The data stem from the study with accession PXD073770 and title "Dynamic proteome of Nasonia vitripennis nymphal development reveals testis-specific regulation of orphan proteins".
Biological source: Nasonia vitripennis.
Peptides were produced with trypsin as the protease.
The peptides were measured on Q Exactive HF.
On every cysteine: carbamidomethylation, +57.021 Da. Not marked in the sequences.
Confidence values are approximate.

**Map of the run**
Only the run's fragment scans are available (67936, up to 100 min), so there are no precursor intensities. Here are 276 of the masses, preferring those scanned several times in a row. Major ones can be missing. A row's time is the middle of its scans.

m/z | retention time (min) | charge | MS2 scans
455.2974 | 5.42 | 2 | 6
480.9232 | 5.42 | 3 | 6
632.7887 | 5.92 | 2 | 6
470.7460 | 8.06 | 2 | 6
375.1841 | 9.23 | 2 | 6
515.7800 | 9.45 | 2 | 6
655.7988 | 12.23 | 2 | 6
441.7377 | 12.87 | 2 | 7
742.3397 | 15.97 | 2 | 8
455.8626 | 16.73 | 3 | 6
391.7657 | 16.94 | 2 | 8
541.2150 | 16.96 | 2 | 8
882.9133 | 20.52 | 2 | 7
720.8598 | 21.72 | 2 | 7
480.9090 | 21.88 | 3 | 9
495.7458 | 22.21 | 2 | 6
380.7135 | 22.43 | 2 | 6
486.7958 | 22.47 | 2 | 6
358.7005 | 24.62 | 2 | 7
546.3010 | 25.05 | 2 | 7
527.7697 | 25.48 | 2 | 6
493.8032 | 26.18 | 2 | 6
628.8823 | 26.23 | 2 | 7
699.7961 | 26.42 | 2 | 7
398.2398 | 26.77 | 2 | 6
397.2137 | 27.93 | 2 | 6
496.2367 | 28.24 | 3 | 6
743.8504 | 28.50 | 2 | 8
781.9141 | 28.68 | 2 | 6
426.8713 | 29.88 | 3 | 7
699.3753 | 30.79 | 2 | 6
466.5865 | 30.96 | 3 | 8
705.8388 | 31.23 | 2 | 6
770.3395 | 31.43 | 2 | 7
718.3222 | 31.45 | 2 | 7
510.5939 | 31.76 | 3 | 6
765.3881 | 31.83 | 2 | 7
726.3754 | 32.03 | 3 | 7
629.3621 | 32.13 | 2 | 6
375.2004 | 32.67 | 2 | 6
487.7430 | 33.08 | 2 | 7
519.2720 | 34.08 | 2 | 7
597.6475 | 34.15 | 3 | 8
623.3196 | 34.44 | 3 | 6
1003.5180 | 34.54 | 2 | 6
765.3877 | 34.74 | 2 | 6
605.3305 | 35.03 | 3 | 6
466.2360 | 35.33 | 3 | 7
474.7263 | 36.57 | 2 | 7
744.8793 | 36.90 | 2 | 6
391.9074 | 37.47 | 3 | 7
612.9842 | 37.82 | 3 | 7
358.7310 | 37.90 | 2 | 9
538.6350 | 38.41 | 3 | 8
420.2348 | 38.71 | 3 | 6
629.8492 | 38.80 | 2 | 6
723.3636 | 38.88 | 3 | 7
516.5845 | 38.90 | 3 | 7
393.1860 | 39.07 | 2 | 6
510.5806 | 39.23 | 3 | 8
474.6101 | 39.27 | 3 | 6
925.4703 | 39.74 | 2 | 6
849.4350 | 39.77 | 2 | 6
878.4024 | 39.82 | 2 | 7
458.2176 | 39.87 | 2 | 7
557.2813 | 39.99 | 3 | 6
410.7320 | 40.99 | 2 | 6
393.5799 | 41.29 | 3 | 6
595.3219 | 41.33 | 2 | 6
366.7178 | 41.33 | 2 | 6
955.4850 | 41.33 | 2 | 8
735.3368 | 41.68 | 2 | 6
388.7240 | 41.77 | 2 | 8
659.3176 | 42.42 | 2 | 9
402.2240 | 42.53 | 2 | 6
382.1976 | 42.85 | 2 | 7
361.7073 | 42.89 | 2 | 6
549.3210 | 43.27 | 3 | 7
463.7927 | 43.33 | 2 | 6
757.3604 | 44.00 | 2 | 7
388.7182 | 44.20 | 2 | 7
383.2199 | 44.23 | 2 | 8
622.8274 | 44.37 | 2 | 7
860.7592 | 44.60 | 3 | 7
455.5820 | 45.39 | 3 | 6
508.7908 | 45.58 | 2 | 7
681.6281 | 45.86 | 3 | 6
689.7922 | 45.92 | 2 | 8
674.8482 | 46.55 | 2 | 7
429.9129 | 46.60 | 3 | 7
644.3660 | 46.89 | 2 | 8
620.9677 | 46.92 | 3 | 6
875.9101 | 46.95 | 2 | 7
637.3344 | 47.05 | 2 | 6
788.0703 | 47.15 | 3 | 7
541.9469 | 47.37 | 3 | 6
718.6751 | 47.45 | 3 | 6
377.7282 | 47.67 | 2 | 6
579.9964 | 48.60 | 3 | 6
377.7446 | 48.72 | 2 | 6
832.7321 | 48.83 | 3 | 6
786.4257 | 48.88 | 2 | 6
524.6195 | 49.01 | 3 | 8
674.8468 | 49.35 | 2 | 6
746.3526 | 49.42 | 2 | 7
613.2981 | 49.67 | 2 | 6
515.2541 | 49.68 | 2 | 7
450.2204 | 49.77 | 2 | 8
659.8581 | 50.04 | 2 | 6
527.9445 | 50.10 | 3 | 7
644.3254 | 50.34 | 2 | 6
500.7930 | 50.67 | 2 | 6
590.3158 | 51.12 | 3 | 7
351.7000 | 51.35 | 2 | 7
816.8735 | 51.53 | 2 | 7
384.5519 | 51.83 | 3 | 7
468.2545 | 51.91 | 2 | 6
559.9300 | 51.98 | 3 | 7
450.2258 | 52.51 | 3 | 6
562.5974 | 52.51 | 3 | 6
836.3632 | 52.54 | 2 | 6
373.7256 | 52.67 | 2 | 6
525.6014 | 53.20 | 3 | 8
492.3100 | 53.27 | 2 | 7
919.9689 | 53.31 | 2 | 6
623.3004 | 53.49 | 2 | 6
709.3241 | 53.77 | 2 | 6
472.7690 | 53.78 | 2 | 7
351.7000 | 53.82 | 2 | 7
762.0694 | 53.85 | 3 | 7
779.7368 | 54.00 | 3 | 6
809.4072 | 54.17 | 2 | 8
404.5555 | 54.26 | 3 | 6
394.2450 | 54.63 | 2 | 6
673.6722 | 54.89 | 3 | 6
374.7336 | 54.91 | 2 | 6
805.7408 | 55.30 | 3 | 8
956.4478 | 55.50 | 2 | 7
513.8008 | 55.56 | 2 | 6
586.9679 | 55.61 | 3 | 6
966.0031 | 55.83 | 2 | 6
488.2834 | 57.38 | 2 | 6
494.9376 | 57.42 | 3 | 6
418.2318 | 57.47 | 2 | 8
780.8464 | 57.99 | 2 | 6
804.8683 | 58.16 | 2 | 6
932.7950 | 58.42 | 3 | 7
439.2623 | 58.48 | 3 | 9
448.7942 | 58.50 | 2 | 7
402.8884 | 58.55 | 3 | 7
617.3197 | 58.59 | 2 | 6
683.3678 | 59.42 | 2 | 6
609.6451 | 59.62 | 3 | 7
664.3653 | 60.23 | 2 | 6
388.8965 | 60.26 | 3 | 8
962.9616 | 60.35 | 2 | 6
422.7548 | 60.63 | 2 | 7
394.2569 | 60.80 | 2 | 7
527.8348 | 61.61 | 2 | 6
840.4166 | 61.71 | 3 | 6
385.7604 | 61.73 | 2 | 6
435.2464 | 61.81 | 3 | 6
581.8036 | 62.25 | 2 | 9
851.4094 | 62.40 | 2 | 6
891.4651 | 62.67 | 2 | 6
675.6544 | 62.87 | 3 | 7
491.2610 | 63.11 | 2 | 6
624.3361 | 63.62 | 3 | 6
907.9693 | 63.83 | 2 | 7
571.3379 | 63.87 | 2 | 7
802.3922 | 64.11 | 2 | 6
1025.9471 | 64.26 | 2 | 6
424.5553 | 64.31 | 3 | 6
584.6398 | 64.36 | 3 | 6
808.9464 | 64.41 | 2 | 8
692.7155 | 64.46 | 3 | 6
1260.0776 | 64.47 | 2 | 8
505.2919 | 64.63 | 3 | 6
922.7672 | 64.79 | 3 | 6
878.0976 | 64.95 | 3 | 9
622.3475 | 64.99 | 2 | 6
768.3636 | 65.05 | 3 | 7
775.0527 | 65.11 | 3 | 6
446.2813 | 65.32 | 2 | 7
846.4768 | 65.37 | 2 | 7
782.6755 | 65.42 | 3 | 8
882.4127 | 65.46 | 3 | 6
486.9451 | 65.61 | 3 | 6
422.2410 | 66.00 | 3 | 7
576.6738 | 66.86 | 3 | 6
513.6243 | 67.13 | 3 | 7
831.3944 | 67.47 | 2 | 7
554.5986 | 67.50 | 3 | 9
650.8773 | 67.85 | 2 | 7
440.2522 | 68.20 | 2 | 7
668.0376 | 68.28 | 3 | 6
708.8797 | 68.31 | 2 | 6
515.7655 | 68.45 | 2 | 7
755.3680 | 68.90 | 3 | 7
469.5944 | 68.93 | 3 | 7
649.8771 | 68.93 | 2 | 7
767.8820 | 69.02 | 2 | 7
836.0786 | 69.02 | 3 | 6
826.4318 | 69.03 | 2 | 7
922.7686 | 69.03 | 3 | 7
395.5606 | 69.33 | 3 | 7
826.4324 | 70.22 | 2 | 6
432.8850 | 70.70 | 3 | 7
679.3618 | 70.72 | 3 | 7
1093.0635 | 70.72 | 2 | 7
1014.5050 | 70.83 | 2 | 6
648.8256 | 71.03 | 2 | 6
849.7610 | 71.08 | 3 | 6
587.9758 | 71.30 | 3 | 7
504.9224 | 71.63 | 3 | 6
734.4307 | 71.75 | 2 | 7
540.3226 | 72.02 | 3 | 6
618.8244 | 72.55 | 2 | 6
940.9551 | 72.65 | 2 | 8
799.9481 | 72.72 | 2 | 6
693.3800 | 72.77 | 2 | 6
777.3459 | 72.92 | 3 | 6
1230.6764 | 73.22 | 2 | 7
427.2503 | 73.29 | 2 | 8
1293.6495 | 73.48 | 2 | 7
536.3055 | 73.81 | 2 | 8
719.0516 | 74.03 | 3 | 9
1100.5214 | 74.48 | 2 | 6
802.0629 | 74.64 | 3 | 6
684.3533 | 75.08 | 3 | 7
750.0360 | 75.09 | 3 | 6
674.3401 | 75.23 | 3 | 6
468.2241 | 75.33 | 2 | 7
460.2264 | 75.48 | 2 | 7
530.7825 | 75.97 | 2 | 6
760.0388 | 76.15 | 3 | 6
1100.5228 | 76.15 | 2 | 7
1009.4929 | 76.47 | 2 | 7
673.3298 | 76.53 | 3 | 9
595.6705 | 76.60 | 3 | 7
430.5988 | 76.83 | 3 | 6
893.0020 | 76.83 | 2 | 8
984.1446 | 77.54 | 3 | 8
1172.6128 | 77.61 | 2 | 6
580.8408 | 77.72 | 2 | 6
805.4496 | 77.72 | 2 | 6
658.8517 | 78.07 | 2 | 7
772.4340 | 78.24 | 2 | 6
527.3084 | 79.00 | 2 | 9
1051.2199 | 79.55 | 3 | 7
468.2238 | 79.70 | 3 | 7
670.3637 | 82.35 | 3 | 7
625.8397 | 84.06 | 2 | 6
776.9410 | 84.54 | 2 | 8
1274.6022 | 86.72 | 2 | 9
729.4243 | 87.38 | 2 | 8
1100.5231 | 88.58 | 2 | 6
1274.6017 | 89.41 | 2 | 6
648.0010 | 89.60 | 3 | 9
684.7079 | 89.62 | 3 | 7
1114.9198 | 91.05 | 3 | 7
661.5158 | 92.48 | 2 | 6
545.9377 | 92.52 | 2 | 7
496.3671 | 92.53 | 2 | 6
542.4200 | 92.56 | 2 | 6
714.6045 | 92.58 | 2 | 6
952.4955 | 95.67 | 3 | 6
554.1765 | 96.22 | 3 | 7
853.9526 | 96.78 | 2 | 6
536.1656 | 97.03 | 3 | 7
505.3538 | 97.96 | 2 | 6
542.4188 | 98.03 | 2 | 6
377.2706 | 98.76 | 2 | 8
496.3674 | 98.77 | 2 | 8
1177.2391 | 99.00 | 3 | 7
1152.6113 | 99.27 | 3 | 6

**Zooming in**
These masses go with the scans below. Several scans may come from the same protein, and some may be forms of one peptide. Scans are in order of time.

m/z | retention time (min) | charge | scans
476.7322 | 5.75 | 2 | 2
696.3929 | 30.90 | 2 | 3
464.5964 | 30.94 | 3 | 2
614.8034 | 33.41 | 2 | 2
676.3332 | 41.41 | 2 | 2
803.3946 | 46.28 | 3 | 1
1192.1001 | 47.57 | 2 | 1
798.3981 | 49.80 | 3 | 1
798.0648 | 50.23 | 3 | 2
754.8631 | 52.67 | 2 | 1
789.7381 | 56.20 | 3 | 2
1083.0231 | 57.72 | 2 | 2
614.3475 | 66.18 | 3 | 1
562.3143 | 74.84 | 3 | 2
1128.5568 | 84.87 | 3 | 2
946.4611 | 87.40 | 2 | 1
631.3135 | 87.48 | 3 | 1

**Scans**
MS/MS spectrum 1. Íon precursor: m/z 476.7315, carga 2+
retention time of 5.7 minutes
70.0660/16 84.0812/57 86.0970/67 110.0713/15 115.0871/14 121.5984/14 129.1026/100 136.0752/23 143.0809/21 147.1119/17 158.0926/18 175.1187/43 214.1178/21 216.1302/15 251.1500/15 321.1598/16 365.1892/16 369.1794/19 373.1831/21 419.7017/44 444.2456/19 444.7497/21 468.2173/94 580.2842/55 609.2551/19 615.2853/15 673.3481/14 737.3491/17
ID: RTDGGQYR
How sure: about even, 60%
Runners-up: none close
From: non-specific serine/threonine protein kinase (A0A7M7T6N7), if the peptide is right
Marked peaks:
175.1187 y1
580.2842 y5
373.1831 b3
615.2853 b6
158.0926 y1-NH3
321.1598 y2-NH3
468.2173 parent-NH3++
136.0752 imm(Y)

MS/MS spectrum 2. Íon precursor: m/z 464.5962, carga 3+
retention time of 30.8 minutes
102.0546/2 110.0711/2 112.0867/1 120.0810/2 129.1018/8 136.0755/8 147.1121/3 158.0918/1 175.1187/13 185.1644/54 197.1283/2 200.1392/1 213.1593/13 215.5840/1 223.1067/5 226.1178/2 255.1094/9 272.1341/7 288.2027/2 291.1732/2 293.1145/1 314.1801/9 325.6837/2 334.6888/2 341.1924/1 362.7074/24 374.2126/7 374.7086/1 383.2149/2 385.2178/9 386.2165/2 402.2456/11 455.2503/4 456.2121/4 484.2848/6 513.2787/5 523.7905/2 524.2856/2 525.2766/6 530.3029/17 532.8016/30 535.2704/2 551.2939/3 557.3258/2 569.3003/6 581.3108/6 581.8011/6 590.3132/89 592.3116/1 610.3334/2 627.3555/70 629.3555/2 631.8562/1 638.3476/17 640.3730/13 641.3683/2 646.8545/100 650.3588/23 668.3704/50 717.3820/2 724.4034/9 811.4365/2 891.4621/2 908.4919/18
ID: VLDRPSPPQNLR
How sure: almost certain, 99%
Runners-up: none close
From: non-specific serine/threonine protein kinase (A0A7M7T6N7)
Marked peaks:
175.1187 y1
288.2027 y2
402.2456 y3
530.3029 y4
627.3555 y5
314.1801 y5++
724.4034 y6
362.7074 y6++
811.4365 y7
908.4919 y8
532.8016 y9++
590.3132 y10++
646.8545 y11++
213.1593 b2
484.2848 b4
291.1732 b5++
668.3704 b6
334.6888 b6++
383.2149 b7++
158.0918 y1-NH3
385.2178 y3-NH3
513.2787 y4-NH3
610.3334 y5-NH3
891.4621 y8-NH3
523.7905 y9-H2O++
524.2856 y9-NH3++
581.3108 y10-H2O++
581.8011 y10-NH3++
638.3476 y11-NH3++
650.3588 b6-H2O
325.6837 b6-H2O++
374.2126 b7-H2O++
185.1644 a2
640.3730 a6
226.1178 PQ internal
272.1341 DR internal
341.1924 RPS internal
112.0867 imm(R-NH3)

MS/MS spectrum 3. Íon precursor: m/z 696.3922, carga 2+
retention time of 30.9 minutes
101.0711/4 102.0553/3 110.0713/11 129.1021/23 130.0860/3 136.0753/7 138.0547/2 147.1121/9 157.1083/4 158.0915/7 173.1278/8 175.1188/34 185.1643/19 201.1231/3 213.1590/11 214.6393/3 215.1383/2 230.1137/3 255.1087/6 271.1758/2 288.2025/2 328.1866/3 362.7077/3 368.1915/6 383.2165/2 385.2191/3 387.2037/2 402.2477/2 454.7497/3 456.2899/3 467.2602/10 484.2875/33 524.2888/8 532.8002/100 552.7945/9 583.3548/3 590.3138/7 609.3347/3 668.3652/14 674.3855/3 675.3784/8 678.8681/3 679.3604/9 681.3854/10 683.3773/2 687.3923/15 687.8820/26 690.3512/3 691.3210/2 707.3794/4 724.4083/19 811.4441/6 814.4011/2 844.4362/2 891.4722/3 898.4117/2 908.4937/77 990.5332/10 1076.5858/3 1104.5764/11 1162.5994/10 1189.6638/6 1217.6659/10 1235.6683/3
The same neutral mass as scan 2, at another charge and at about the same time. The peaks in common include that scan's y2, y3, y6, y6++, y7, y8, y9++ and y10++.
ID: VLDRPSPPQNLR
How sure: almost certain, 99%
Runners-up: none close
From: non-specific serine/threonine protein kinase (A0A7M7T6N7)
Marked peaks:
175.1188 y1
288.2025 y2
402.2477 y3
724.4083 y6
362.7077 y6++
811.4441 y7
908.4937 y8
454.7497 y8++
532.8002 y9++
590.3138 y10++
213.1590 b2
328.1866 b3
484.2875 b4
668.3652 b6
383.2165 b7++
990.5332 b9
1104.5764 b10
552.7945 b10++
1217.6659 b11
609.3347 b11++
157.1083 y1-H2O
158.0915 y1-NH3
271.1758 y2-NH3
385.2191 y3-NH3
707.3794 y6-NH3
891.4722 y8-NH3
524.2888 y9-NH3++
1162.5994 y10-NH3
467.2602 b4-NH3
185.1643 a2
456.2899 a4
1076.5858 a10
1189.6638 a11
687.8820 parent-NH3++
101.0711 imm(Q)

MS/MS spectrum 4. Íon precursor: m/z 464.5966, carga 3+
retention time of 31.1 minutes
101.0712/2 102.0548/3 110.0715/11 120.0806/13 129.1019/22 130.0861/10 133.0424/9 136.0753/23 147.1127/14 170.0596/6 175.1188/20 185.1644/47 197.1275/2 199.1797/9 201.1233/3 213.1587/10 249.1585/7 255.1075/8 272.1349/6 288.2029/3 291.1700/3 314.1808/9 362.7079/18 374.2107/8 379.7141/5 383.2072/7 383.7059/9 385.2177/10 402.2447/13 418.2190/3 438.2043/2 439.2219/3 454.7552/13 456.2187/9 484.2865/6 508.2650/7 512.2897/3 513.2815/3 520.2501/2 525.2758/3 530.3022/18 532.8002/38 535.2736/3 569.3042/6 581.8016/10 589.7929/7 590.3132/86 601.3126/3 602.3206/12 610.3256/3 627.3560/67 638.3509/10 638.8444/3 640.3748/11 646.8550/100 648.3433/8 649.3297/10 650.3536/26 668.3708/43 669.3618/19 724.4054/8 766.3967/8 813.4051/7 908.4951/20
Same precursor as scan 2 and at about the same time. Recurring here: that scan's y5, y5++, y6, y6++, y8, y9++, y10++ and y11++.
ID: VLDRPSPPQNLR
How sure: almost certain, 99%
Runners-up: none close
From: non-specific serine/threonine protein kinase (A0A7M7T6N7)
Marked peaks:
175.1188 y1
288.2029 y2
402.2447 y3
530.3022 y4
627.3560 y5
314.1808 y5++
724.4054 y6
362.7079 y6++
908.4951 y8
454.7552 y8++
532.8002 y9++
590.3132 y10++
646.8550 y11++
213.1587 b2
484.2865 b4
291.1700 b5++
668.3708 b6
385.2177 y3-NH3
512.2897 y4-H2O
513.2815 y4-NH3
610.3256 y5-NH3
581.8016 y10-NH3++
650.3536 b6-H2O
374.2107 b7-H2O++
185.1644 a2
640.3748 a6
272.1349 DR internal
456.2187 DRPS internal
101.0712 imm(Q)

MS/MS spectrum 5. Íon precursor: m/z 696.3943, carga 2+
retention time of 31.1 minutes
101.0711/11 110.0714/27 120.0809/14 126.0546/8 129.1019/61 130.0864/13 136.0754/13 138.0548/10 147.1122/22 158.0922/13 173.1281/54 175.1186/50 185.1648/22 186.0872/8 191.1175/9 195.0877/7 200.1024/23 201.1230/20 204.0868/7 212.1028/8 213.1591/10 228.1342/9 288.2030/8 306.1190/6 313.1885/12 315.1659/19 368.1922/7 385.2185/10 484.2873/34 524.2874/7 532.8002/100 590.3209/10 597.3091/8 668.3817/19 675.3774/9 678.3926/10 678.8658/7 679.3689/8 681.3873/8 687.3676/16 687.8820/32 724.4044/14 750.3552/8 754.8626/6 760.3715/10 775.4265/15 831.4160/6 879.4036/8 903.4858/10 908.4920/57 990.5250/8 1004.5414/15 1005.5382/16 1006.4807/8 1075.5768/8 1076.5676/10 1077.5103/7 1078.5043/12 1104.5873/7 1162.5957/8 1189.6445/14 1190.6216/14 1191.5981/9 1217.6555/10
Same precursor as scan 3 and at about the same time. Recurring here: scan 3's b10, b11, y1, y2, y6, y8, y9++ and y10++.
ID: VLDRPSPPQNLR
How sure: almost certain, 99%
Runners-up: none close
From: non-specific serine/threonine protein kinase (A0A7M7T6N7)
Marked peaks:
175.1186 y1
288.2030 y2
724.4044 y6
908.4920 y8
532.8002 y9++
590.3209 y10++
213.1591 b2
484.2873 b4
668.3817 b6
990.5250 b9
1104.5873 b10
1217.6555 b11
158.0922 y1-NH3
385.2185 y3-NH3
524.2874 y9-NH3++
1162.5957 y10-NH3
185.1648 a2
687.8820 parent-NH3++
228.1342 NL internal
101.0711 imm(Q)

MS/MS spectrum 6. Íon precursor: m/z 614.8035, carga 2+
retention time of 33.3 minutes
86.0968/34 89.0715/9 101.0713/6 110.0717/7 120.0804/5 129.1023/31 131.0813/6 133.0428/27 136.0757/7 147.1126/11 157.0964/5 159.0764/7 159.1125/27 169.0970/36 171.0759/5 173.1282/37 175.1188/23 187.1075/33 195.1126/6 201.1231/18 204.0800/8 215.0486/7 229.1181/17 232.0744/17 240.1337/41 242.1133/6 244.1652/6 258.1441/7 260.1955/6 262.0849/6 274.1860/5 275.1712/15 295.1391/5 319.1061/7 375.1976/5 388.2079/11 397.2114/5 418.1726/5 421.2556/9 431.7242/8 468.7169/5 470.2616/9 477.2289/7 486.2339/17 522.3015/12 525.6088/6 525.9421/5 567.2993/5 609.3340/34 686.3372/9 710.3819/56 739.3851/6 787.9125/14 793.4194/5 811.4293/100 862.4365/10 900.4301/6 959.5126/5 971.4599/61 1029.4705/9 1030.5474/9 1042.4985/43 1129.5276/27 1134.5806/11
ID: VSACTTSTFVR
How sure: almost certain, 99%
Runners-up: none close
From: non-specific serine/threonine protein kinase (A0A7M7T6N7)
Marked peaks:
175.1188 y1
274.1860 y2
421.2556 y3
522.3015 y4
609.3340 y5
710.3819 y6
811.4293 y7
971.4599 y8
486.2339 y8++
1042.4985 y9
1129.5276 y10
187.1075 b2
258.1441 b3
418.1726 b4
793.4194 y7-H2O
397.2114 y7-H2O++
477.2289 y8-H2O++
169.0970 b2-H2O
240.1337 b3-H2O
159.1125 a2
131.0813 SA-CO internal
159.0764 SA internal
204.0800 AC-CO internal
232.0744 AC internal
262.0849 CT internal
319.1061 SAC internal
120.0804 imm(F)
133.0428 imm(C(cam))
Likely also present: SLEDVSEPEPK, charge 2, m/z 615.30; its peaks: y1 147.1126, b2 201.1231, y2 244.1652, y4 470.2616, y6 686.3372, y8 900.4301, y9 1029.4705

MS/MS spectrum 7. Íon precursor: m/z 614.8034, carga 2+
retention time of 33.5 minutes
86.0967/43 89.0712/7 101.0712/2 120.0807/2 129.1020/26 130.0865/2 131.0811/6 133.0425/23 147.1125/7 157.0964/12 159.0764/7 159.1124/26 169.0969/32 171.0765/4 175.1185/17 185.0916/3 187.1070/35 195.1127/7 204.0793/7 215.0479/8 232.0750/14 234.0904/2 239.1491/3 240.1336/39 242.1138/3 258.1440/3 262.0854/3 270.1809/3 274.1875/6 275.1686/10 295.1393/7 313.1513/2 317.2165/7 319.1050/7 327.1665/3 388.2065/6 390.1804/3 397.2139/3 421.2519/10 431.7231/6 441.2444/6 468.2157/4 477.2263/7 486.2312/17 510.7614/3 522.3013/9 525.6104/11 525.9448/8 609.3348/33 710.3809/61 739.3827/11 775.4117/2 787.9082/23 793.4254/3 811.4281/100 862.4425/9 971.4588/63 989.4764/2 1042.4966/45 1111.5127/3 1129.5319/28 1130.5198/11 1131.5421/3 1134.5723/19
Same precursor as scan 6 and at about the same time. Shared peaks include scan 6's y4, y5, y6, y7, y8, y8++, y9 and y10.
ID: VSACTTSTFVR
How sure: almost certain, 99%
Runners-up: none close
From: non-specific serine/threonine protein kinase (A0A7M7T6N7)
Marked peaks:
175.1185 y1
274.1875 y2
421.2519 y3
522.3013 y4
609.3348 y5
710.3809 y6
811.4281 y7
971.4588 y8
486.2312 y8++
1042.4966 y9
1129.5319 y10
187.1070 b2
258.1440 b3
793.4254 y7-H2O
397.2139 y7-H2O++
477.2263 y8-H2O++
1111.5127 y10-H2O
169.0969 b2-H2O
240.1336 b3-H2O
159.1124 a2
131.0811 SA-CO internal
159.0764 SA internal
204.0793 AC-CO internal
232.0750 AC internal
234.0904 CT-CO internal
262.0854 CT internal
319.1050 SAC internal
120.0807 imm(F)
133.0425 imm(C(cam))

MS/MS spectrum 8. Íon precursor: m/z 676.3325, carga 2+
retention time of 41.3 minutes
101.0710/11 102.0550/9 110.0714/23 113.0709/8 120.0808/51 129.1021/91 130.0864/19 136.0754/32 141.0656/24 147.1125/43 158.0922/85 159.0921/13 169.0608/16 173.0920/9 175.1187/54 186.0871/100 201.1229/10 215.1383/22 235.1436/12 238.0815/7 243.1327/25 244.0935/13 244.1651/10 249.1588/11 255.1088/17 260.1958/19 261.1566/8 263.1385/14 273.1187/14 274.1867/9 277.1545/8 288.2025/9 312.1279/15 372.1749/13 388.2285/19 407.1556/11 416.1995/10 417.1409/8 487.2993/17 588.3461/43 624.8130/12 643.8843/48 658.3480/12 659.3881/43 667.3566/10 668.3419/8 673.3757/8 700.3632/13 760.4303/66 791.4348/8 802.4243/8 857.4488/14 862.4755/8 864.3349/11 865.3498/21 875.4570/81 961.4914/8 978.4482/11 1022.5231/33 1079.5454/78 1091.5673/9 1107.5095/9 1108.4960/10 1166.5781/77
ID: NASGFDTATVNVR
How sure: almost certain, 99%
Runners-up: none close
From: non-specific serine/threonine protein kinase (A0A7M7T6N7)
Marked peaks:
175.1187 y1
274.1867 y2
388.2285 y3
487.2993 y4
588.3461 y5
659.3881 y6
760.4303 y7
875.4570 y8
1022.5231 y9
1079.5454 y10
1166.5781 y11
186.0871 b2
273.1187 b3
857.4488 y8-H2O
169.0608 b2-NH3
255.1088 b3-H2O
312.1279 b4-H2O
158.0922 a2
173.0920 TA internal
201.1229 TV internal
407.1556 SGFD internal
120.0808 imm(F)

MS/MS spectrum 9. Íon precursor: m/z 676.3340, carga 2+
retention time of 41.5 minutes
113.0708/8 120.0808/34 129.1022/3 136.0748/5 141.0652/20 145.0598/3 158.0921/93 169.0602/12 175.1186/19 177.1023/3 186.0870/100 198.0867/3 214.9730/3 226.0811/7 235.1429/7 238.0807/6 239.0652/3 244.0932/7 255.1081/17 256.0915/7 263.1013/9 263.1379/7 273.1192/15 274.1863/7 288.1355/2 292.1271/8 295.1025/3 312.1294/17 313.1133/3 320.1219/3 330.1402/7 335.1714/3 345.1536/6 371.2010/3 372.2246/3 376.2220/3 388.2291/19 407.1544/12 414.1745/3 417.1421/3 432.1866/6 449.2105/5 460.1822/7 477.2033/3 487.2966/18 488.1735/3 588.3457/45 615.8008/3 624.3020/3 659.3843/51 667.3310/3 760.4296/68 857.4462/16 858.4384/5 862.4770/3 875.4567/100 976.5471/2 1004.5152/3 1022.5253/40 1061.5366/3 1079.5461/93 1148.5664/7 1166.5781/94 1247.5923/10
The same precursor as scan 8 and at about the same time. Recurring here: that scan's y4, y5, y6, y7, y8, y9, y10 and y11.
ID: NASGFDTATVNVR
How sure: almost certain, 99%
Runners-up: none close
From: non-specific serine/threonine protein kinase (A0A7M7T6N7)
Marked peaks:
175.1186 y1
274.1863 y2
388.2291 y3
487.2966 y4
588.3457 y5
659.3843 y6
760.4296 y7
875.4567 y8
1022.5253 y9
1079.5461 y10
1166.5781 y11
186.0870 b2
273.1192 b3
330.1402 b4
477.2033 b5
371.2010 y3-NH3
857.4462 y8-H2O
858.4384 y8-NH3
1004.5152 y9-H2O
1061.5366 y10-H2O
1148.5664 y11-H2O
169.0602 b2-NH3
255.1081 b3-H2O
256.0915 b3-NH3
312.1294 b4-H2O
313.1133 b4-NH3
460.1822 b5-NH3
158.0921 a2
449.2105 a5
667.3310 parent-H2O++
145.0598 SG internal
263.1013 FD internal
292.1271 SGF internal
320.1219 GFD internal
407.1544 SGFD internal
120.0808 imm(F)

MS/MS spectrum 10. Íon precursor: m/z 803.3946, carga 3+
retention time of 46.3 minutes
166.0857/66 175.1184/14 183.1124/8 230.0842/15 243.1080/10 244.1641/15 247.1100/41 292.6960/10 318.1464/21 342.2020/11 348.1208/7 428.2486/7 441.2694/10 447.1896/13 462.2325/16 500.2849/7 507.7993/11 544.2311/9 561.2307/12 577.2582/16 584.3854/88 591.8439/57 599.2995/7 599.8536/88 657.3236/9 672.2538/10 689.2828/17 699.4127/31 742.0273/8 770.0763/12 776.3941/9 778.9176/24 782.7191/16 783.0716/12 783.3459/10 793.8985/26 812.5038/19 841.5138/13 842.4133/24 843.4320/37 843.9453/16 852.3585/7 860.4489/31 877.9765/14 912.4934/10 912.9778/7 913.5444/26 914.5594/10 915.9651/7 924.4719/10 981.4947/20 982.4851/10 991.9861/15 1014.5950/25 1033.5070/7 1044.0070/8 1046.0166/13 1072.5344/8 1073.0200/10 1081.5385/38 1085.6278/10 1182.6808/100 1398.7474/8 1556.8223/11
ID: VM(ox)AENQYGTSEPATTIDPIKAR
How sure: almost certain, 99%
Runners-up: none close
From: non-specific serine/threonine protein kinase (A0A7M7T6N7)
Marked peaks:
175.1184 y1
584.3854 y5
292.6960 y5++
699.4127 y6
812.5038 y7
913.5444 y8
1014.5950 y9
507.7993 y9++
1085.6278 y10
1182.6808 y11
591.8439 y11++
1398.7474 y13
1556.8223 y15
778.9176 y15++
860.4489 y16++
924.4719 y17++
981.4947 y18++
1046.0166 y19++
1081.5385 y20++
247.1100 b2
318.1464 b3
447.1896 b4
561.2307 b5
689.2828 b6
852.3585 b7
915.9651 y17-NH3++
1072.5344 y20-H2O++
183.1124 b2-CH4SO
1073.0200 b20-H2O++
243.1080 NQ internal
348.1208 M(ox)AE internal
599.2995 PATTID internal

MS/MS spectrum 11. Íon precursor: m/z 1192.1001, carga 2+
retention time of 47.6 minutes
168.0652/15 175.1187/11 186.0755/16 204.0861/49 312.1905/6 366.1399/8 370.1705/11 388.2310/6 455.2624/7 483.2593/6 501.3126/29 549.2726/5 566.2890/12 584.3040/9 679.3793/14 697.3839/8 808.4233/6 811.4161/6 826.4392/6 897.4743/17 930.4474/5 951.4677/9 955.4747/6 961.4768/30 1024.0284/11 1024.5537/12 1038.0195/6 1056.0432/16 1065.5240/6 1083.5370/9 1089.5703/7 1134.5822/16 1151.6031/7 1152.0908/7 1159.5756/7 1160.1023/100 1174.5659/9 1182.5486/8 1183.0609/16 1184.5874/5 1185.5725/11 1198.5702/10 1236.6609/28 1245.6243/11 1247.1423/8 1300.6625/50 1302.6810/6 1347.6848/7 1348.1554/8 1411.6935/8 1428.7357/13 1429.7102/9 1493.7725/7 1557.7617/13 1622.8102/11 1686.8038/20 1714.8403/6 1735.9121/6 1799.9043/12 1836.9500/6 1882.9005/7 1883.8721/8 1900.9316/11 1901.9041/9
ID: ASNPITIEEQPNKPTM(ox)DLGGVR
How sure: almost certain, 99%
Runners-up: none close
From: non-specific serine/threonine protein kinase (A0A7M7T6N7)
Marked peaks:
175.1187 y1
388.2310 y4
501.3126 y5
961.4768 y9
1089.5703 y10
1300.6625 y12
1428.7357 y13
1557.7617 y14
1686.8038 y15
1799.9043 y16
1900.9316 y17
1056.0432 y19++
370.1705 b4
483.2593 b5
584.3040 b6
697.3839 b7
826.4392 b8
955.4747 b9
1083.5370 b10
1882.9005 b17
897.4743 y9-CH4SO
1236.6609 y12-CH4SO
1411.6935 y13-NH3
1493.7725 y14-CH4SO
1622.8102 y15-CH4SO
1836.9500 y17-CH4SO
566.2890 b6-H2O
679.3793 b7-H2O
808.4233 b8-H2O
1065.5240 b10-H2O
455.2624 a5
1160.1023 parent-CH4SO++
312.1905 PIT internal

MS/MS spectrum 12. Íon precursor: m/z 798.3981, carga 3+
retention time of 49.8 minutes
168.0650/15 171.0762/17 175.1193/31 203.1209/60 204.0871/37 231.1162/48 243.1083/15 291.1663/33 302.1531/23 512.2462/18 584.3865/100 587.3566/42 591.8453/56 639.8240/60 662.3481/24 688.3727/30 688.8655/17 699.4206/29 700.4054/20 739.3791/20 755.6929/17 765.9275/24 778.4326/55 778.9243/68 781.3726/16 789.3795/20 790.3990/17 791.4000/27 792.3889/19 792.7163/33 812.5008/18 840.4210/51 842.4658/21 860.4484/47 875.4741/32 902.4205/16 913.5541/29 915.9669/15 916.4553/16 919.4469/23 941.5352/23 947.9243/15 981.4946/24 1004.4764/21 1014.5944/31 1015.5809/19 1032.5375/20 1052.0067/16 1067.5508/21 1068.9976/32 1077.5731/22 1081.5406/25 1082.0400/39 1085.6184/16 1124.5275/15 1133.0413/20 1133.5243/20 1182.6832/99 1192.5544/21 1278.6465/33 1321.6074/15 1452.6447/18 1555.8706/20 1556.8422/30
ID: VMAENQYGTSEPATTIDPIKAR with an M+1 precursor
How sure: almost certain, 98%
Runners-up: none close
From: non-specific serine/threonine protein kinase (A0A7M7T6N7)
Marked peaks:
175.1193 y1
584.3865 y5
699.4206 y6
812.5008 y7
913.5541 y8
1014.5944 y9
1085.6184 y10
1182.6832 y11
591.8453 y11++
1556.8422 y15
778.9243 y15++
860.4484 y16++
981.4946 y18++
1081.5406 y20++
231.1162 b2
302.1531 b3
915.9669 y17-NH3++
203.1209 a2
792.3889 parent-NH3+++
243.1083 NQ internal
792.7163 parent-NH3+++ isotope
1082.0400 y20++ isotope

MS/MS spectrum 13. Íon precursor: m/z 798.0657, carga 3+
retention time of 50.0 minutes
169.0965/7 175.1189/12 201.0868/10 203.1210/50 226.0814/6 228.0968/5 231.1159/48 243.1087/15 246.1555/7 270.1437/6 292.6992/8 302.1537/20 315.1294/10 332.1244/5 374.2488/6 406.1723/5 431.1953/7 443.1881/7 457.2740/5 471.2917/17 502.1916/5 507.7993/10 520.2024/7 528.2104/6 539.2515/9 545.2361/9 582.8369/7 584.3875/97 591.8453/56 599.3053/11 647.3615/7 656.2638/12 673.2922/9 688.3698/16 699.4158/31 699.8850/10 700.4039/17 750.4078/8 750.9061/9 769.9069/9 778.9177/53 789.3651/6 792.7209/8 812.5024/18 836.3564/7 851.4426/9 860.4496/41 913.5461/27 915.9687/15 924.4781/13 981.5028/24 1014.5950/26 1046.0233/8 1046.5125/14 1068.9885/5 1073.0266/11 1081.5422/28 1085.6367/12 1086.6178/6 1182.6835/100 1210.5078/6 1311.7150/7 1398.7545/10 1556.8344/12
Compared with scan 10, this peptide measures about 15.99 Da lighter. Recurring here: that scan's y13, y15, y15++, y16++, y17++, y18++, y19++ and y20++. Moved by the same mass: that scan's b2 to 231.1159, b3 to 302.1537, b4 to 431.1953, b5 to 545.2361, b6 to 673.2922.
ID: VMAENQYGTSEPATTIDPIKAR
How sure: almost certain, 99%
Runners-up: none close
From: non-specific serine/threonine protein kinase (A0A7M7T6N7)
Marked peaks:
175.1189 y1
246.1555 y2
374.2488 y3
584.3875 y5
292.6992 y5++
699.4158 y6
812.5024 y7
913.5461 y8
457.2740 y8++
1014.5950 y9
507.7993 y9++
1085.6367 y10
1182.6835 y11
591.8453 y11++
1311.7150 y12
1398.7545 y13
699.8850 y13++
750.4078 y14++
1556.8344 y15
778.9177 y15++
860.4496 y16++
924.4781 y17++
981.5028 y18++
1046.0233 y19++
1081.5422 y20++
231.1159 b2
302.1537 b3
431.1953 b4
545.2361 b5
673.2922 b6
836.3564 b7
1210.5078 b11
582.8369 y11-H2O++
647.3615 y12-H2O++
769.9069 y15-H2O++
851.4426 y16-H2O++
915.9687 y17-NH3++
1073.0266 y20-NH3++
528.2104 b5-NH3
656.2638 b6-NH3
203.1210 a2
169.0965 PA internal
201.0868 AE internal
243.1087 NQ internal
270.1437 PAT internal
315.1294 AEN internal
406.1723 NQY internal
443.1881 AENQ internal
599.3053 PATTID internal
750.9061 y14++ isotope

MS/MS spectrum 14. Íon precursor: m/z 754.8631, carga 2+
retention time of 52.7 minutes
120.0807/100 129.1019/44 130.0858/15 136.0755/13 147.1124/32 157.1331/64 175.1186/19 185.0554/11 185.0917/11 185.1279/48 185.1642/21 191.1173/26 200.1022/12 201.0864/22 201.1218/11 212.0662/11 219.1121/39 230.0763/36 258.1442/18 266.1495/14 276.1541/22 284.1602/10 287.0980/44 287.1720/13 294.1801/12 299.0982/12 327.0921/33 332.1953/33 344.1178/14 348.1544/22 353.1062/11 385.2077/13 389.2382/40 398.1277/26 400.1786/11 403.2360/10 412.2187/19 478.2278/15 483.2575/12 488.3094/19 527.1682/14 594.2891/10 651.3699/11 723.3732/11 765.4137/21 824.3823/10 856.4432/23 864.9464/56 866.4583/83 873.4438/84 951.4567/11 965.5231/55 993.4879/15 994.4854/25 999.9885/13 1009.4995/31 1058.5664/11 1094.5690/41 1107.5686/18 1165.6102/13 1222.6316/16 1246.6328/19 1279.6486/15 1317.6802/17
ID: DNGGAEVTNYVIEK
How sure: almost certain, 99%
Runners-up: none close
From: non-specific serine/threonine protein kinase (A0A7M7T6N7)
Marked peaks:
147.1124 y1
276.1541 y2
389.2382 y3
488.3094 y4
651.3699 y5
765.4137 y6
866.4583 y7
965.5231 y8
1094.5690 y9
1165.6102 y10
1222.6316 y11
1279.6486 y12
230.0763 b2
287.0980 b3
344.1178 b4
129.1019 y1-H2O
130.0858 y1-NH3
258.1442 y2-H2O
212.0662 b2-H2O
327.0921 b4-NH3
398.1277 b5-NH3
527.1682 b6-NH3
478.2278 VTNY internal
136.0755 imm(Y)
Likely also present: ALFAEPSVQASTGKPPQQEFK, charge 3, m/z 754.06; its peaks: b2 185.1279, y2 294.1801, b3 332.1953, b4 403.2360, y7 873.4438, y9 1058.5664, y11 1246.6328, y12 1317.6802

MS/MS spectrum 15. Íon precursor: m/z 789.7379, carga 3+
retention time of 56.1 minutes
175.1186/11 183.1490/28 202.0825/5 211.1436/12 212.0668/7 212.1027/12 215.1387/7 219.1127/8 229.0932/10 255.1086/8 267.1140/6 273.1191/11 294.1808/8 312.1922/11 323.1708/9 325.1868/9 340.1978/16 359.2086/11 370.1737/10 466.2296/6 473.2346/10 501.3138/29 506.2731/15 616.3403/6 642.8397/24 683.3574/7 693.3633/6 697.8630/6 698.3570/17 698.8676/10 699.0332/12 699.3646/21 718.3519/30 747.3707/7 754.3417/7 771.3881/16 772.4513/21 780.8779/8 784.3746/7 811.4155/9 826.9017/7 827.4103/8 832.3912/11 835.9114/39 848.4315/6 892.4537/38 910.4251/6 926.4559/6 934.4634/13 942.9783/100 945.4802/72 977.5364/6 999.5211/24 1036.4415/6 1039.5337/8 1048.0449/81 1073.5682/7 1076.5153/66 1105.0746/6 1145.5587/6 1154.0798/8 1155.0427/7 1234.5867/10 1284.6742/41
Compared with scan 11, the neutral mass is about 15.99 Da lighter. Shared peaks include that scan's b4, y1 and y5. Moved by the same mass, divided by the ion's charge: scan 11's y9 to 945.4802, y10 to 1073.5682, y12 to 1284.6742, y19++ to 1048.0449.
ID: ASNPITIEEQPNKPTMDLGGVR
How sure: almost certain, 99%
Runners-up: none close
From: non-specific serine/threonine protein kinase (A0A7M7T6N7)
Marked peaks:
175.1186 y1
501.3138 y5
616.3403 y6
848.4315 y8
945.4802 y9
1073.5682 y10
1284.6742 y12
642.8397 y12++
771.3881 y14++
835.9114 y15++
892.4537 y16++
942.9783 y17++
999.5211 y18++
1048.0449 y19++
699.0332 y19+++
1105.0746 y20++
273.1191 b3
370.1737 b4
697.8630 y13-H2O++
698.3570 y13-NH3++
826.9017 y15-H2O++
934.4634 y17-NH3++
1039.5337 y19-NH3++
255.1086 b3-H2O
466.2296 b5-NH3
183.1490 PI-CO internal
202.0825 SN internal
211.1436 PI internal
212.1027 NP internal
215.1387 IT internal
294.1808 PIT-H2O internal
312.1922 PIT internal
325.1868 NPI internal
340.1978 PNK internal
683.3574 PITIEE internal
699.3646 y19+++ isotope
827.4103 y15-H2O++ isotope

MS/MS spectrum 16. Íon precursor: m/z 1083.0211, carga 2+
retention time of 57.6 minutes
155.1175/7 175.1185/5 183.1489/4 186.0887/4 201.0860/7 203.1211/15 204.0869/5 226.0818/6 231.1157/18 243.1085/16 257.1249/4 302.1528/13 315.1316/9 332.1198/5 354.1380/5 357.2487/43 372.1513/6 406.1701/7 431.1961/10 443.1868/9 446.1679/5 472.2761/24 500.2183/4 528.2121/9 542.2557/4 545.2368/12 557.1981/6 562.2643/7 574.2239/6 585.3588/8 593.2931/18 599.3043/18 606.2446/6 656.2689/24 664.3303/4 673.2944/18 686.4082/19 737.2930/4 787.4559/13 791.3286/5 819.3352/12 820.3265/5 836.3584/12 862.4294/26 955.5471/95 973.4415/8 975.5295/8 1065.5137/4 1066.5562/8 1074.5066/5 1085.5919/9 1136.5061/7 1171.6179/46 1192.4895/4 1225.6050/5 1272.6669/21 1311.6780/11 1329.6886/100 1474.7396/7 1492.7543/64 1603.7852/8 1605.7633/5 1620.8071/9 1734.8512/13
Relative to scan 13, the neutral mass is about 227.15 Da lighter. Shared peaks include scan 13's b2, b3, b4, b5, b6 and b7. Shifted by that mass: scan 13's y5 to 357.2487 (y3 here), y6 to 472.2761 (y4 here), y7 to 585.3588 (y5 here), y8 to 686.4082 (y6 here), y9 to 787.4559 (y7 here).
ID: VMAENQYGTSEPATTIDPIK
How sure: almost certain, 99%
Runners-up: none close
From: non-specific serine/threonine protein kinase (A0A7M7T6N7)
Marked peaks:
357.2487 y3
472.2761 y4
585.3588 y5
686.4082 y6
787.4559 y7
955.5471 y9
1171.6179 y11
1272.6669 y12
1329.6886 y13
1492.7543 y14
1620.8071 y15
1734.8512 y16
231.1157 b2
302.1528 b3
431.1961 b4
545.2368 b5
673.2944 b6
836.3584 b7
1311.6780 y13-H2O
1474.7396 y14-H2O
1603.7852 y15-NH3
528.2121 b5-NH3
656.2689 b6-NH3
819.3352 b7-NH3
1192.4895 b11-H2O
203.1211 a2
1074.5066 parent-NH3++
201.0860 AE internal
243.1085 NQ internal
315.1316 AEN internal
354.1380 ENQ-H2O internal
372.1513 ENQ internal
406.1701 NQY internal
443.1868 AENQ internal
446.1679 MAEN internal
599.3043 PATTID internal

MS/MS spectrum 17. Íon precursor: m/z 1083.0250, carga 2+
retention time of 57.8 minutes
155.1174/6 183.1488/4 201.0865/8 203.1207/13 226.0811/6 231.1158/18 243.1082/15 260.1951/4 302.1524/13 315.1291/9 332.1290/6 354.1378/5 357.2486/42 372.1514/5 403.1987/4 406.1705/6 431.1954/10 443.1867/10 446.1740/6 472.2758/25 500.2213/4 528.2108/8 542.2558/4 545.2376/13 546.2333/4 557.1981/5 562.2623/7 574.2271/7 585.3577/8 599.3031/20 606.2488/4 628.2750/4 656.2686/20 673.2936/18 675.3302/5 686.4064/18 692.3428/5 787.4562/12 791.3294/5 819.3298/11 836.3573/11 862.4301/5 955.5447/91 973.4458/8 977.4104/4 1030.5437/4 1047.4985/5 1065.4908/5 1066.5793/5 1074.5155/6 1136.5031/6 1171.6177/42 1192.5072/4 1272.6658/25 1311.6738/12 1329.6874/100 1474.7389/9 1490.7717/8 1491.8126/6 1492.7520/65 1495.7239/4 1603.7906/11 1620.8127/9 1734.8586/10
Same precursor as scan 16 and at about the same time. Shared peaks include that scan's y7, y9, y11, y12, y13, y14, y15 and y16.
ID: VMAENQYGTSEPATTIDPIK
How sure: almost certain, 99%
Runners-up: none close
From: non-specific serine/threonine protein kinase (A0A7M7T6N7)
Marked peaks:
260.1951 y2
357.2486 y3
472.2758 y4
585.3577 y5
686.4064 y6
787.4562 y7
955.5447 y9
1171.6177 y11
1272.6658 y12
1329.6874 y13
1492.7520 y14
1620.8127 y15
1734.8586 y16
231.1158 b2
302.1524 b3
431.1954 b4
545.2376 b5
673.2936 b6
836.3573 b7
1066.5793 y10-H2O
1311.6738 y13-H2O
1474.7389 y14-H2O
1603.7906 y15-NH3
528.2108 b5-NH3
656.2686 b6-NH3
819.3298 b7-NH3
977.4104 b9-NH3
203.1207 a2
403.1987 a4
1074.5155 parent-NH3++
201.0865 AE internal
243.1082 NQ internal
315.1291 AEN internal
332.1290 MAE internal
354.1378 ENQ-H2O internal
372.1514 ENQ internal
406.1705 NQY internal
443.1867 AENQ internal
599.3031 PATTID internal

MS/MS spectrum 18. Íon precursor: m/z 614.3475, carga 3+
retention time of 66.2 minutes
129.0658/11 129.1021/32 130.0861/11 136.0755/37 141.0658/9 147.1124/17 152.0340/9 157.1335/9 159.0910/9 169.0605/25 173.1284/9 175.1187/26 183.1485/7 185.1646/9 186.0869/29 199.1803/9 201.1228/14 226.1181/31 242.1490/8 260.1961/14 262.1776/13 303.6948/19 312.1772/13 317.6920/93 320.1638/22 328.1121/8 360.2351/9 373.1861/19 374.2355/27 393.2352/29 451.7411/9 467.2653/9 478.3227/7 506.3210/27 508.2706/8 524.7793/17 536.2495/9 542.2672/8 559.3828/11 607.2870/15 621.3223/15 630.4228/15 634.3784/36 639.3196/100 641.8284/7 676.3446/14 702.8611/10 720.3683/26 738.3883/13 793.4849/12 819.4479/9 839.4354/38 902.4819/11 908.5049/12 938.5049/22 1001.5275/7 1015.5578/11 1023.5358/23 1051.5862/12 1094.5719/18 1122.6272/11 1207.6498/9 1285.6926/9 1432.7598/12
ID: RVHLQLADDYASLVIK
How sure: almost certain, 99%
Runners-up: none close
From: non-specific serine/threonine protein kinase (A0A7M7T6N7)
Marked peaks:
147.1124 y1
260.1961 y2
559.3828 y5
630.4228 y6
793.4849 y7
908.5049 y8
1023.5358 y9
1094.5719 y10
1207.6498 y11
393.2352 b3
506.3210 b4
634.3784 b5
317.6920 b5++
374.2355 b6++
467.2653 b8++
524.7793 b9++
641.8284 b11++
129.1021 y1-H2O
130.0861 y1-NH3
676.3446 b12-H2O++
478.3227 a4
173.1284 SL-CO internal
201.1228 SL internal
242.1490 LQ internal
136.0755 imm(Y)
Likely also present: GQPQFYALVTVPTEHR, charge 3, m/z 614.99; its peaks: y1 175.1187, b2 186.0869, y2 312.1772, y4 542.2672, y5 639.3196, y6 738.3883, y7 839.4354, y8 938.5049, y9 1051.5862, y10 1122.6272, y11 1285.6926, y12 1432.7598

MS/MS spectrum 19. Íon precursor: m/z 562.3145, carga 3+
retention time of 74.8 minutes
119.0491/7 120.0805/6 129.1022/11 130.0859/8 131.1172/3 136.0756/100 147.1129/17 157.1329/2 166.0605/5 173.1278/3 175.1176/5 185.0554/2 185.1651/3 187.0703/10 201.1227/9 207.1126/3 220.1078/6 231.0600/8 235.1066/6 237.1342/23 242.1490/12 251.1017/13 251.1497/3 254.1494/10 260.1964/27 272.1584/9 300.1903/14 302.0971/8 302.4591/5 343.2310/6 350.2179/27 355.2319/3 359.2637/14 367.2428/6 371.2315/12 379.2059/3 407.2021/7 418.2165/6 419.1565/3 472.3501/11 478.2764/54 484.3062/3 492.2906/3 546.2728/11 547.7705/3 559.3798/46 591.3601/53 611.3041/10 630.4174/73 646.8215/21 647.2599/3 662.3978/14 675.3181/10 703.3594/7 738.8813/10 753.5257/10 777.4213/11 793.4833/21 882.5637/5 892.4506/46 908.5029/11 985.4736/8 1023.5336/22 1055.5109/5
Compared with scan 18, the neutral mass is about 156.10 Da lighter. Recurring here: scan 18's y1, y2, y5, y6, y7, y8 and y9. Moved by the same mass: that scan's b3 to 237.1342 (b2 here), b4 to 350.2179 (b3 here), b5 to 478.2764 (b4 here).
ID: VHLQLADDYASLVIK
How sure: almost certain, 99%
Runners-up: none close
From: non-specific serine/threonine protein kinase (A0A7M7T6N7)
Marked peaks:
147.1129 y1
260.1964 y2
359.2637 y3
472.3501 y4
559.3798 y5
630.4174 y6
793.4833 y7
908.5029 y8
1023.5336 y9
237.1342 b2
350.2179 b3
478.2764 b4
591.3601 b5
662.3978 b6
777.4213 b7
892.4506 b8
1055.5109 b9
129.1022 y1-H2O
130.0859 y1-NH3
173.1278 SL-CO internal
187.0703 AD internal
201.1227 SL internal
207.1126 YA-CO internal
231.0600 DD internal
235.1066 YA internal
242.1490 LQ internal
251.1497 HL internal
254.1494 ASL-H2O internal
272.1584 ASL internal
300.1903 SLV internal
302.0971 ADD internal
355.2319 LQL internal
379.2059 HLQ internal
492.2906 HLQL internal
136.0756 imm(Y)

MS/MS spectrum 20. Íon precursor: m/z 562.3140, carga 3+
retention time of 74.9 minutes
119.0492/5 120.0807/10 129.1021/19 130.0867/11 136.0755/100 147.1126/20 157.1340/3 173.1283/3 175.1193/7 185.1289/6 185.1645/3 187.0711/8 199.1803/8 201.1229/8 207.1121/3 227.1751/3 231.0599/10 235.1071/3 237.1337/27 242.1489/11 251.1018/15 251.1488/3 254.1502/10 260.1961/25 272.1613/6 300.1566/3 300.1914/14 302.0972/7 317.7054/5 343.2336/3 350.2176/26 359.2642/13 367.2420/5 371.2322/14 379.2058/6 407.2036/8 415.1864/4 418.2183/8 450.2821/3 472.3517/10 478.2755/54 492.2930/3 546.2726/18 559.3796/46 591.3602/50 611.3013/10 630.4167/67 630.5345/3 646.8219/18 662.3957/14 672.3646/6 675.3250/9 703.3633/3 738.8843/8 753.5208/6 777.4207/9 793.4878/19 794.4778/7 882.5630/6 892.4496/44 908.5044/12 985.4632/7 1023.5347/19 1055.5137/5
Same precursor as scan 19 and at about the same time. Shared peaks include that scan's y1, y2, y3, y4, y5, y6, y8 and y9.
ID: VHLQLADDYASLVIK
How sure: almost certain, 99%
Runners-up: none close
From: non-specific serine/threonine protein kinase (A0A7M7T6N7)
Marked peaks:
147.1126 y1
260.1961 y2
359.2642 y3
472.3517 y4
559.3796 y5
630.4167 y6
908.5044 y8
1023.5347 y9
237.1337 b2
350.2176 b3
478.2755 b4
591.3602 b5
662.3957 b6
777.4207 b7
892.4496 b8
1055.5137 b9
129.1021 y1-H2O
130.0867 y1-NH3
450.2821 a4
157.1340 LA-CO internal
173.1283 SL-CO internal
185.1289 LA internal
187.0711 AD internal
201.1229 SL internal
207.1121 YA-CO internal
231.0599 DD internal
235.1071 YA internal
242.1489 LQ internal
251.1488 HL internal
254.1502 ASL-H2O internal
272.1613 ASL internal
300.1566 LAD internal
300.1914 SLV internal
302.0972 ADD internal
379.2058 HLQ internal
492.2930 HLQL internal
136.0755 imm(Y)

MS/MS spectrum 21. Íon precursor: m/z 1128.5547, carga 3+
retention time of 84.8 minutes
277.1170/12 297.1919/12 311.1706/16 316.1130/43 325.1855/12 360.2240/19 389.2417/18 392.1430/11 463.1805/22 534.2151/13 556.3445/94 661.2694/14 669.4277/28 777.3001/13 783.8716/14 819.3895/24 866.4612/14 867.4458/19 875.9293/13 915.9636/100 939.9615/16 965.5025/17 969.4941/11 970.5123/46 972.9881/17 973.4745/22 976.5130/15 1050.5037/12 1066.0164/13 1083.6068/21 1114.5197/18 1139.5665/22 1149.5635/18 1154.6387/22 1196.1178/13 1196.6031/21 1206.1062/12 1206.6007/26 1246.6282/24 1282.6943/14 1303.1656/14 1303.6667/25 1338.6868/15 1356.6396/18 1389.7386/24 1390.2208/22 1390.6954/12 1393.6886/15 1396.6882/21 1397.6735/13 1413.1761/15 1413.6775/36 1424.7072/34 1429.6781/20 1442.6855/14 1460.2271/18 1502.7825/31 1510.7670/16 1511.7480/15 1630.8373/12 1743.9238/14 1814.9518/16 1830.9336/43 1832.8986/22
ID: ADEFAGDALTLFWNPPKDNGGAEVTNYVIEK with an M+2 precursor
How sure: almost certain, 99%
Runners-up: none close
From: non-specific serine/threonine protein kinase (A0A7M7T6N7)
Marked peaks:
389.2417 y3
866.4612 y7
1393.6886 y13
867.4458 y16++
1830.9336 y17
915.9636 y17++
972.9881 y18++
1066.0164 y19++
1139.5665 y20++
1196.1178 y21++
1246.6282 y22++
1303.1656 y23++
1338.6868 y24++
1424.7072 y26++
1460.2271 y27++
316.1130 b3
463.1805 b4
534.2151 b5
777.3001 b8
392.1430 DEF internal
1303.6667 y23++ isotope

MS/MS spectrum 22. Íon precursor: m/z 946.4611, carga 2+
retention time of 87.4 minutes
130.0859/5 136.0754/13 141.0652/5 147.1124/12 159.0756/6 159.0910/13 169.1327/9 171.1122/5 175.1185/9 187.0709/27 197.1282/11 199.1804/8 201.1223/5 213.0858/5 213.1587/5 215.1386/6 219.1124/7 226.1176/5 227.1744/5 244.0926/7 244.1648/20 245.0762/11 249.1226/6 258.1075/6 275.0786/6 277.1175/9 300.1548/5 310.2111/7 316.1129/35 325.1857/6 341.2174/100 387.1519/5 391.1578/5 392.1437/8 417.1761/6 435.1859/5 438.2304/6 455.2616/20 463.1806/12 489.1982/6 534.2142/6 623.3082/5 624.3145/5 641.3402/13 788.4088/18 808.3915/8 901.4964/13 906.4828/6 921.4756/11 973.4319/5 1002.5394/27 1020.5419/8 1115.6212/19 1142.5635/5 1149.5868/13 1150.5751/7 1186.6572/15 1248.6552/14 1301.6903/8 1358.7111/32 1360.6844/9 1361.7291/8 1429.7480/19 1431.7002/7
ID: ADEFAGDALTLFWNPPK
How sure: almost certain, 99%
Runners-up: none close
From: non-specific serine/threonine protein kinase (A0A7M7T6N7)
Marked peaks:
147.1124 y1
244.1648 y2
341.2174 y3
455.2616 y4
641.3402 y5
788.4088 y6
901.4964 y7
1002.5394 y8
1115.6212 y9
1186.6572 y10
1301.6903 y11
1358.7111 y12
1429.7480 y13
187.0709 b2
316.1129 b3
463.1806 b4
534.2142 b5
130.0859 y1-NH3
438.2304 y4-NH3
624.3145 y5-NH3
973.4319 b10-H2O
159.0756 a2
435.1859 a4
197.1282 LT-H2O internal
215.1386 LT internal
219.1124 FA internal
244.0926 AGD internal
245.0762 DE internal
249.1226 EF-CO internal
277.1175 EF internal
300.1548 DAL internal
391.1578 FAGD internal
392.1437 DEF internal
159.0910 imm(W)

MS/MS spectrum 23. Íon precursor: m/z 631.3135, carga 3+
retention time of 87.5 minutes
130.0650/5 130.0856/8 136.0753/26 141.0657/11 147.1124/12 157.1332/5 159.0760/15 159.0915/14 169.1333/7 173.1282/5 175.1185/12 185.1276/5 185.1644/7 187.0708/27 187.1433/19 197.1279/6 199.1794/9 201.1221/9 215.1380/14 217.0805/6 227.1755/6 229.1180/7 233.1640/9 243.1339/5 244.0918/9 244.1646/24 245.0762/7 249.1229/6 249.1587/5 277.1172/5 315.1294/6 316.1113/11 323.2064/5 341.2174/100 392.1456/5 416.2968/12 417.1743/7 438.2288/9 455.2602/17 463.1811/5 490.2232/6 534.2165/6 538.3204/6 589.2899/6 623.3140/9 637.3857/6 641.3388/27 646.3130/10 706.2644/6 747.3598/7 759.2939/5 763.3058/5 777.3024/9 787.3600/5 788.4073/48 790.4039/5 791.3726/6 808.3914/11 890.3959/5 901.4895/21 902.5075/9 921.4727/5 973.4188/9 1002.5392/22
Same neutral mass as scan 22, in a different charge state and at about the same time. Shared peaks include that scan's y1, y2, y3, y4, y5, y6, y7 and y8.
ID: ADEFAGDALTLFWNPPK
How sure: almost certain, 99%
Runners-up: none close
From: non-specific serine/threonine protein kinase (A0A7M7T6N7)
Marked peaks:
147.1124 y1
244.1646 y2
341.2174 y3
455.2602 y4
641.3388 y5
788.4073 y6
901.4895 y7
1002.5392 y8
187.0708 b2
316.1113 b3
463.1811 b4
534.2165 b5
706.2644 b7
777.3024 b8
130.0856 y1-NH3
323.2064 y3-H2O
438.2288 y4-NH3
759.2939 b8-H2O
973.4188 b10-H2O
159.0760 a2
157.1332 AL-CO internal
185.1276 AL internal
187.1433 LT-CO internal
197.1279 LT-H2O internal
215.1380 LT internal
217.0805 DE-CO internal
244.0918 AGD internal
245.0762 DE internal
249.1229 EF-CO internal
277.1172 EF internal
315.1294 AGDA internal
392.1456 DEF internal
159.0915 imm(W)

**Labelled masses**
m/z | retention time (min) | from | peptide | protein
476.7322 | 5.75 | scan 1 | RTDGGQYR (uncertain) | non-specific serine/threonine protein kinase (A0A7M7T6N7), if the peptide is right
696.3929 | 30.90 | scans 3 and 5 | VLDRPSPPQNLR | non-specific serine/threonine protein kinase (A0A7M7T6N7)
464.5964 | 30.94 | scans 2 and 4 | VLDRPSPPQNLR | non-specific serine/threonine protein kinase (A0A7M7T6N7)
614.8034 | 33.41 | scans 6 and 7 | VSACTTSTFVR | non-specific serine/threonine protein kinase (A0A7M7T6N7)
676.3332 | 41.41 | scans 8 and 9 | NASGFDTATVNVR | non-specific serine/threonine protein kinase (A0A7M7T6N7)
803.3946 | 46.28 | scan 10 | VM(ox)AENQYGTSEPATTIDPIKAR | non-specific serine/threonine protein kinase (A0A7M7T6N7)
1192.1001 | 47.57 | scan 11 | ASNPITIEEQPNKPTM(ox)DLGGVR | non-specific serine/threonine protein kinase (A0A7M7T6N7)
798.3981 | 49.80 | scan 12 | VMAENQYGTSEPATTIDPIKAR with an M+1 precursor | non-specific serine/threonine protein kinase (A0A7M7T6N7)
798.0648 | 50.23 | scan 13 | VMAENQYGTSEPATTIDPIKAR | non-specific serine/threonine protein kinase (A0A7M7T6N7)
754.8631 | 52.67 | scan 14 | DNGGAEVTNYVIEK | non-specific serine/threonine protein kinase (A0A7M7T6N7)
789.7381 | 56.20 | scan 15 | ASNPITIEEQPNKPTMDLGGVR | non-specific serine/threonine protein kinase (A0A7M7T6N7)
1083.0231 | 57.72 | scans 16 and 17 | VMAENQYGTSEPATTIDPIK | non-specific serine/threonine protein kinase (A0A7M7T6N7)
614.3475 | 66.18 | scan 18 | RVHLQLADDYASLVIK | non-specific serine/threonine protein kinase (A0A7M7T6N7)
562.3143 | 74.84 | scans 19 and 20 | VHLQLADDYASLVIK | non-specific serine/threonine protein kinase (A0A7M7T6N7)
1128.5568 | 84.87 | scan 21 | ADEFAGDALTLFWNPPKDNGGAEVTNYVIEK with an M+2 precursor | non-specific serine/threonine protein kinase (A0A7M7T6N7)
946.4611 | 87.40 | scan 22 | ADEFAGDALTLFWNPPK | non-specific serine/threonine protein kinase (A0A7M7T6N7)
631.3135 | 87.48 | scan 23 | ADEFAGDALTLFWNPPK | non-specific serine/threonine protein kinase (A0A7M7T6N7)

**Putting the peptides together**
- Scans 2, 3, 4, 5, 6, 7, 8, 9, 10, 11, 12, 13, 14, 15, 16, 17, 18, 19, 20, 21, 22 and 23: 11 peptides of non-specific serine/threonine protein kinase (A0A7M7T6N7). These scans cover residues 7003-7024, 7064-7079, 7095-7150, 7161-7171 and 7185-7206 of its 9453 residues. Scan 1 may belong here too.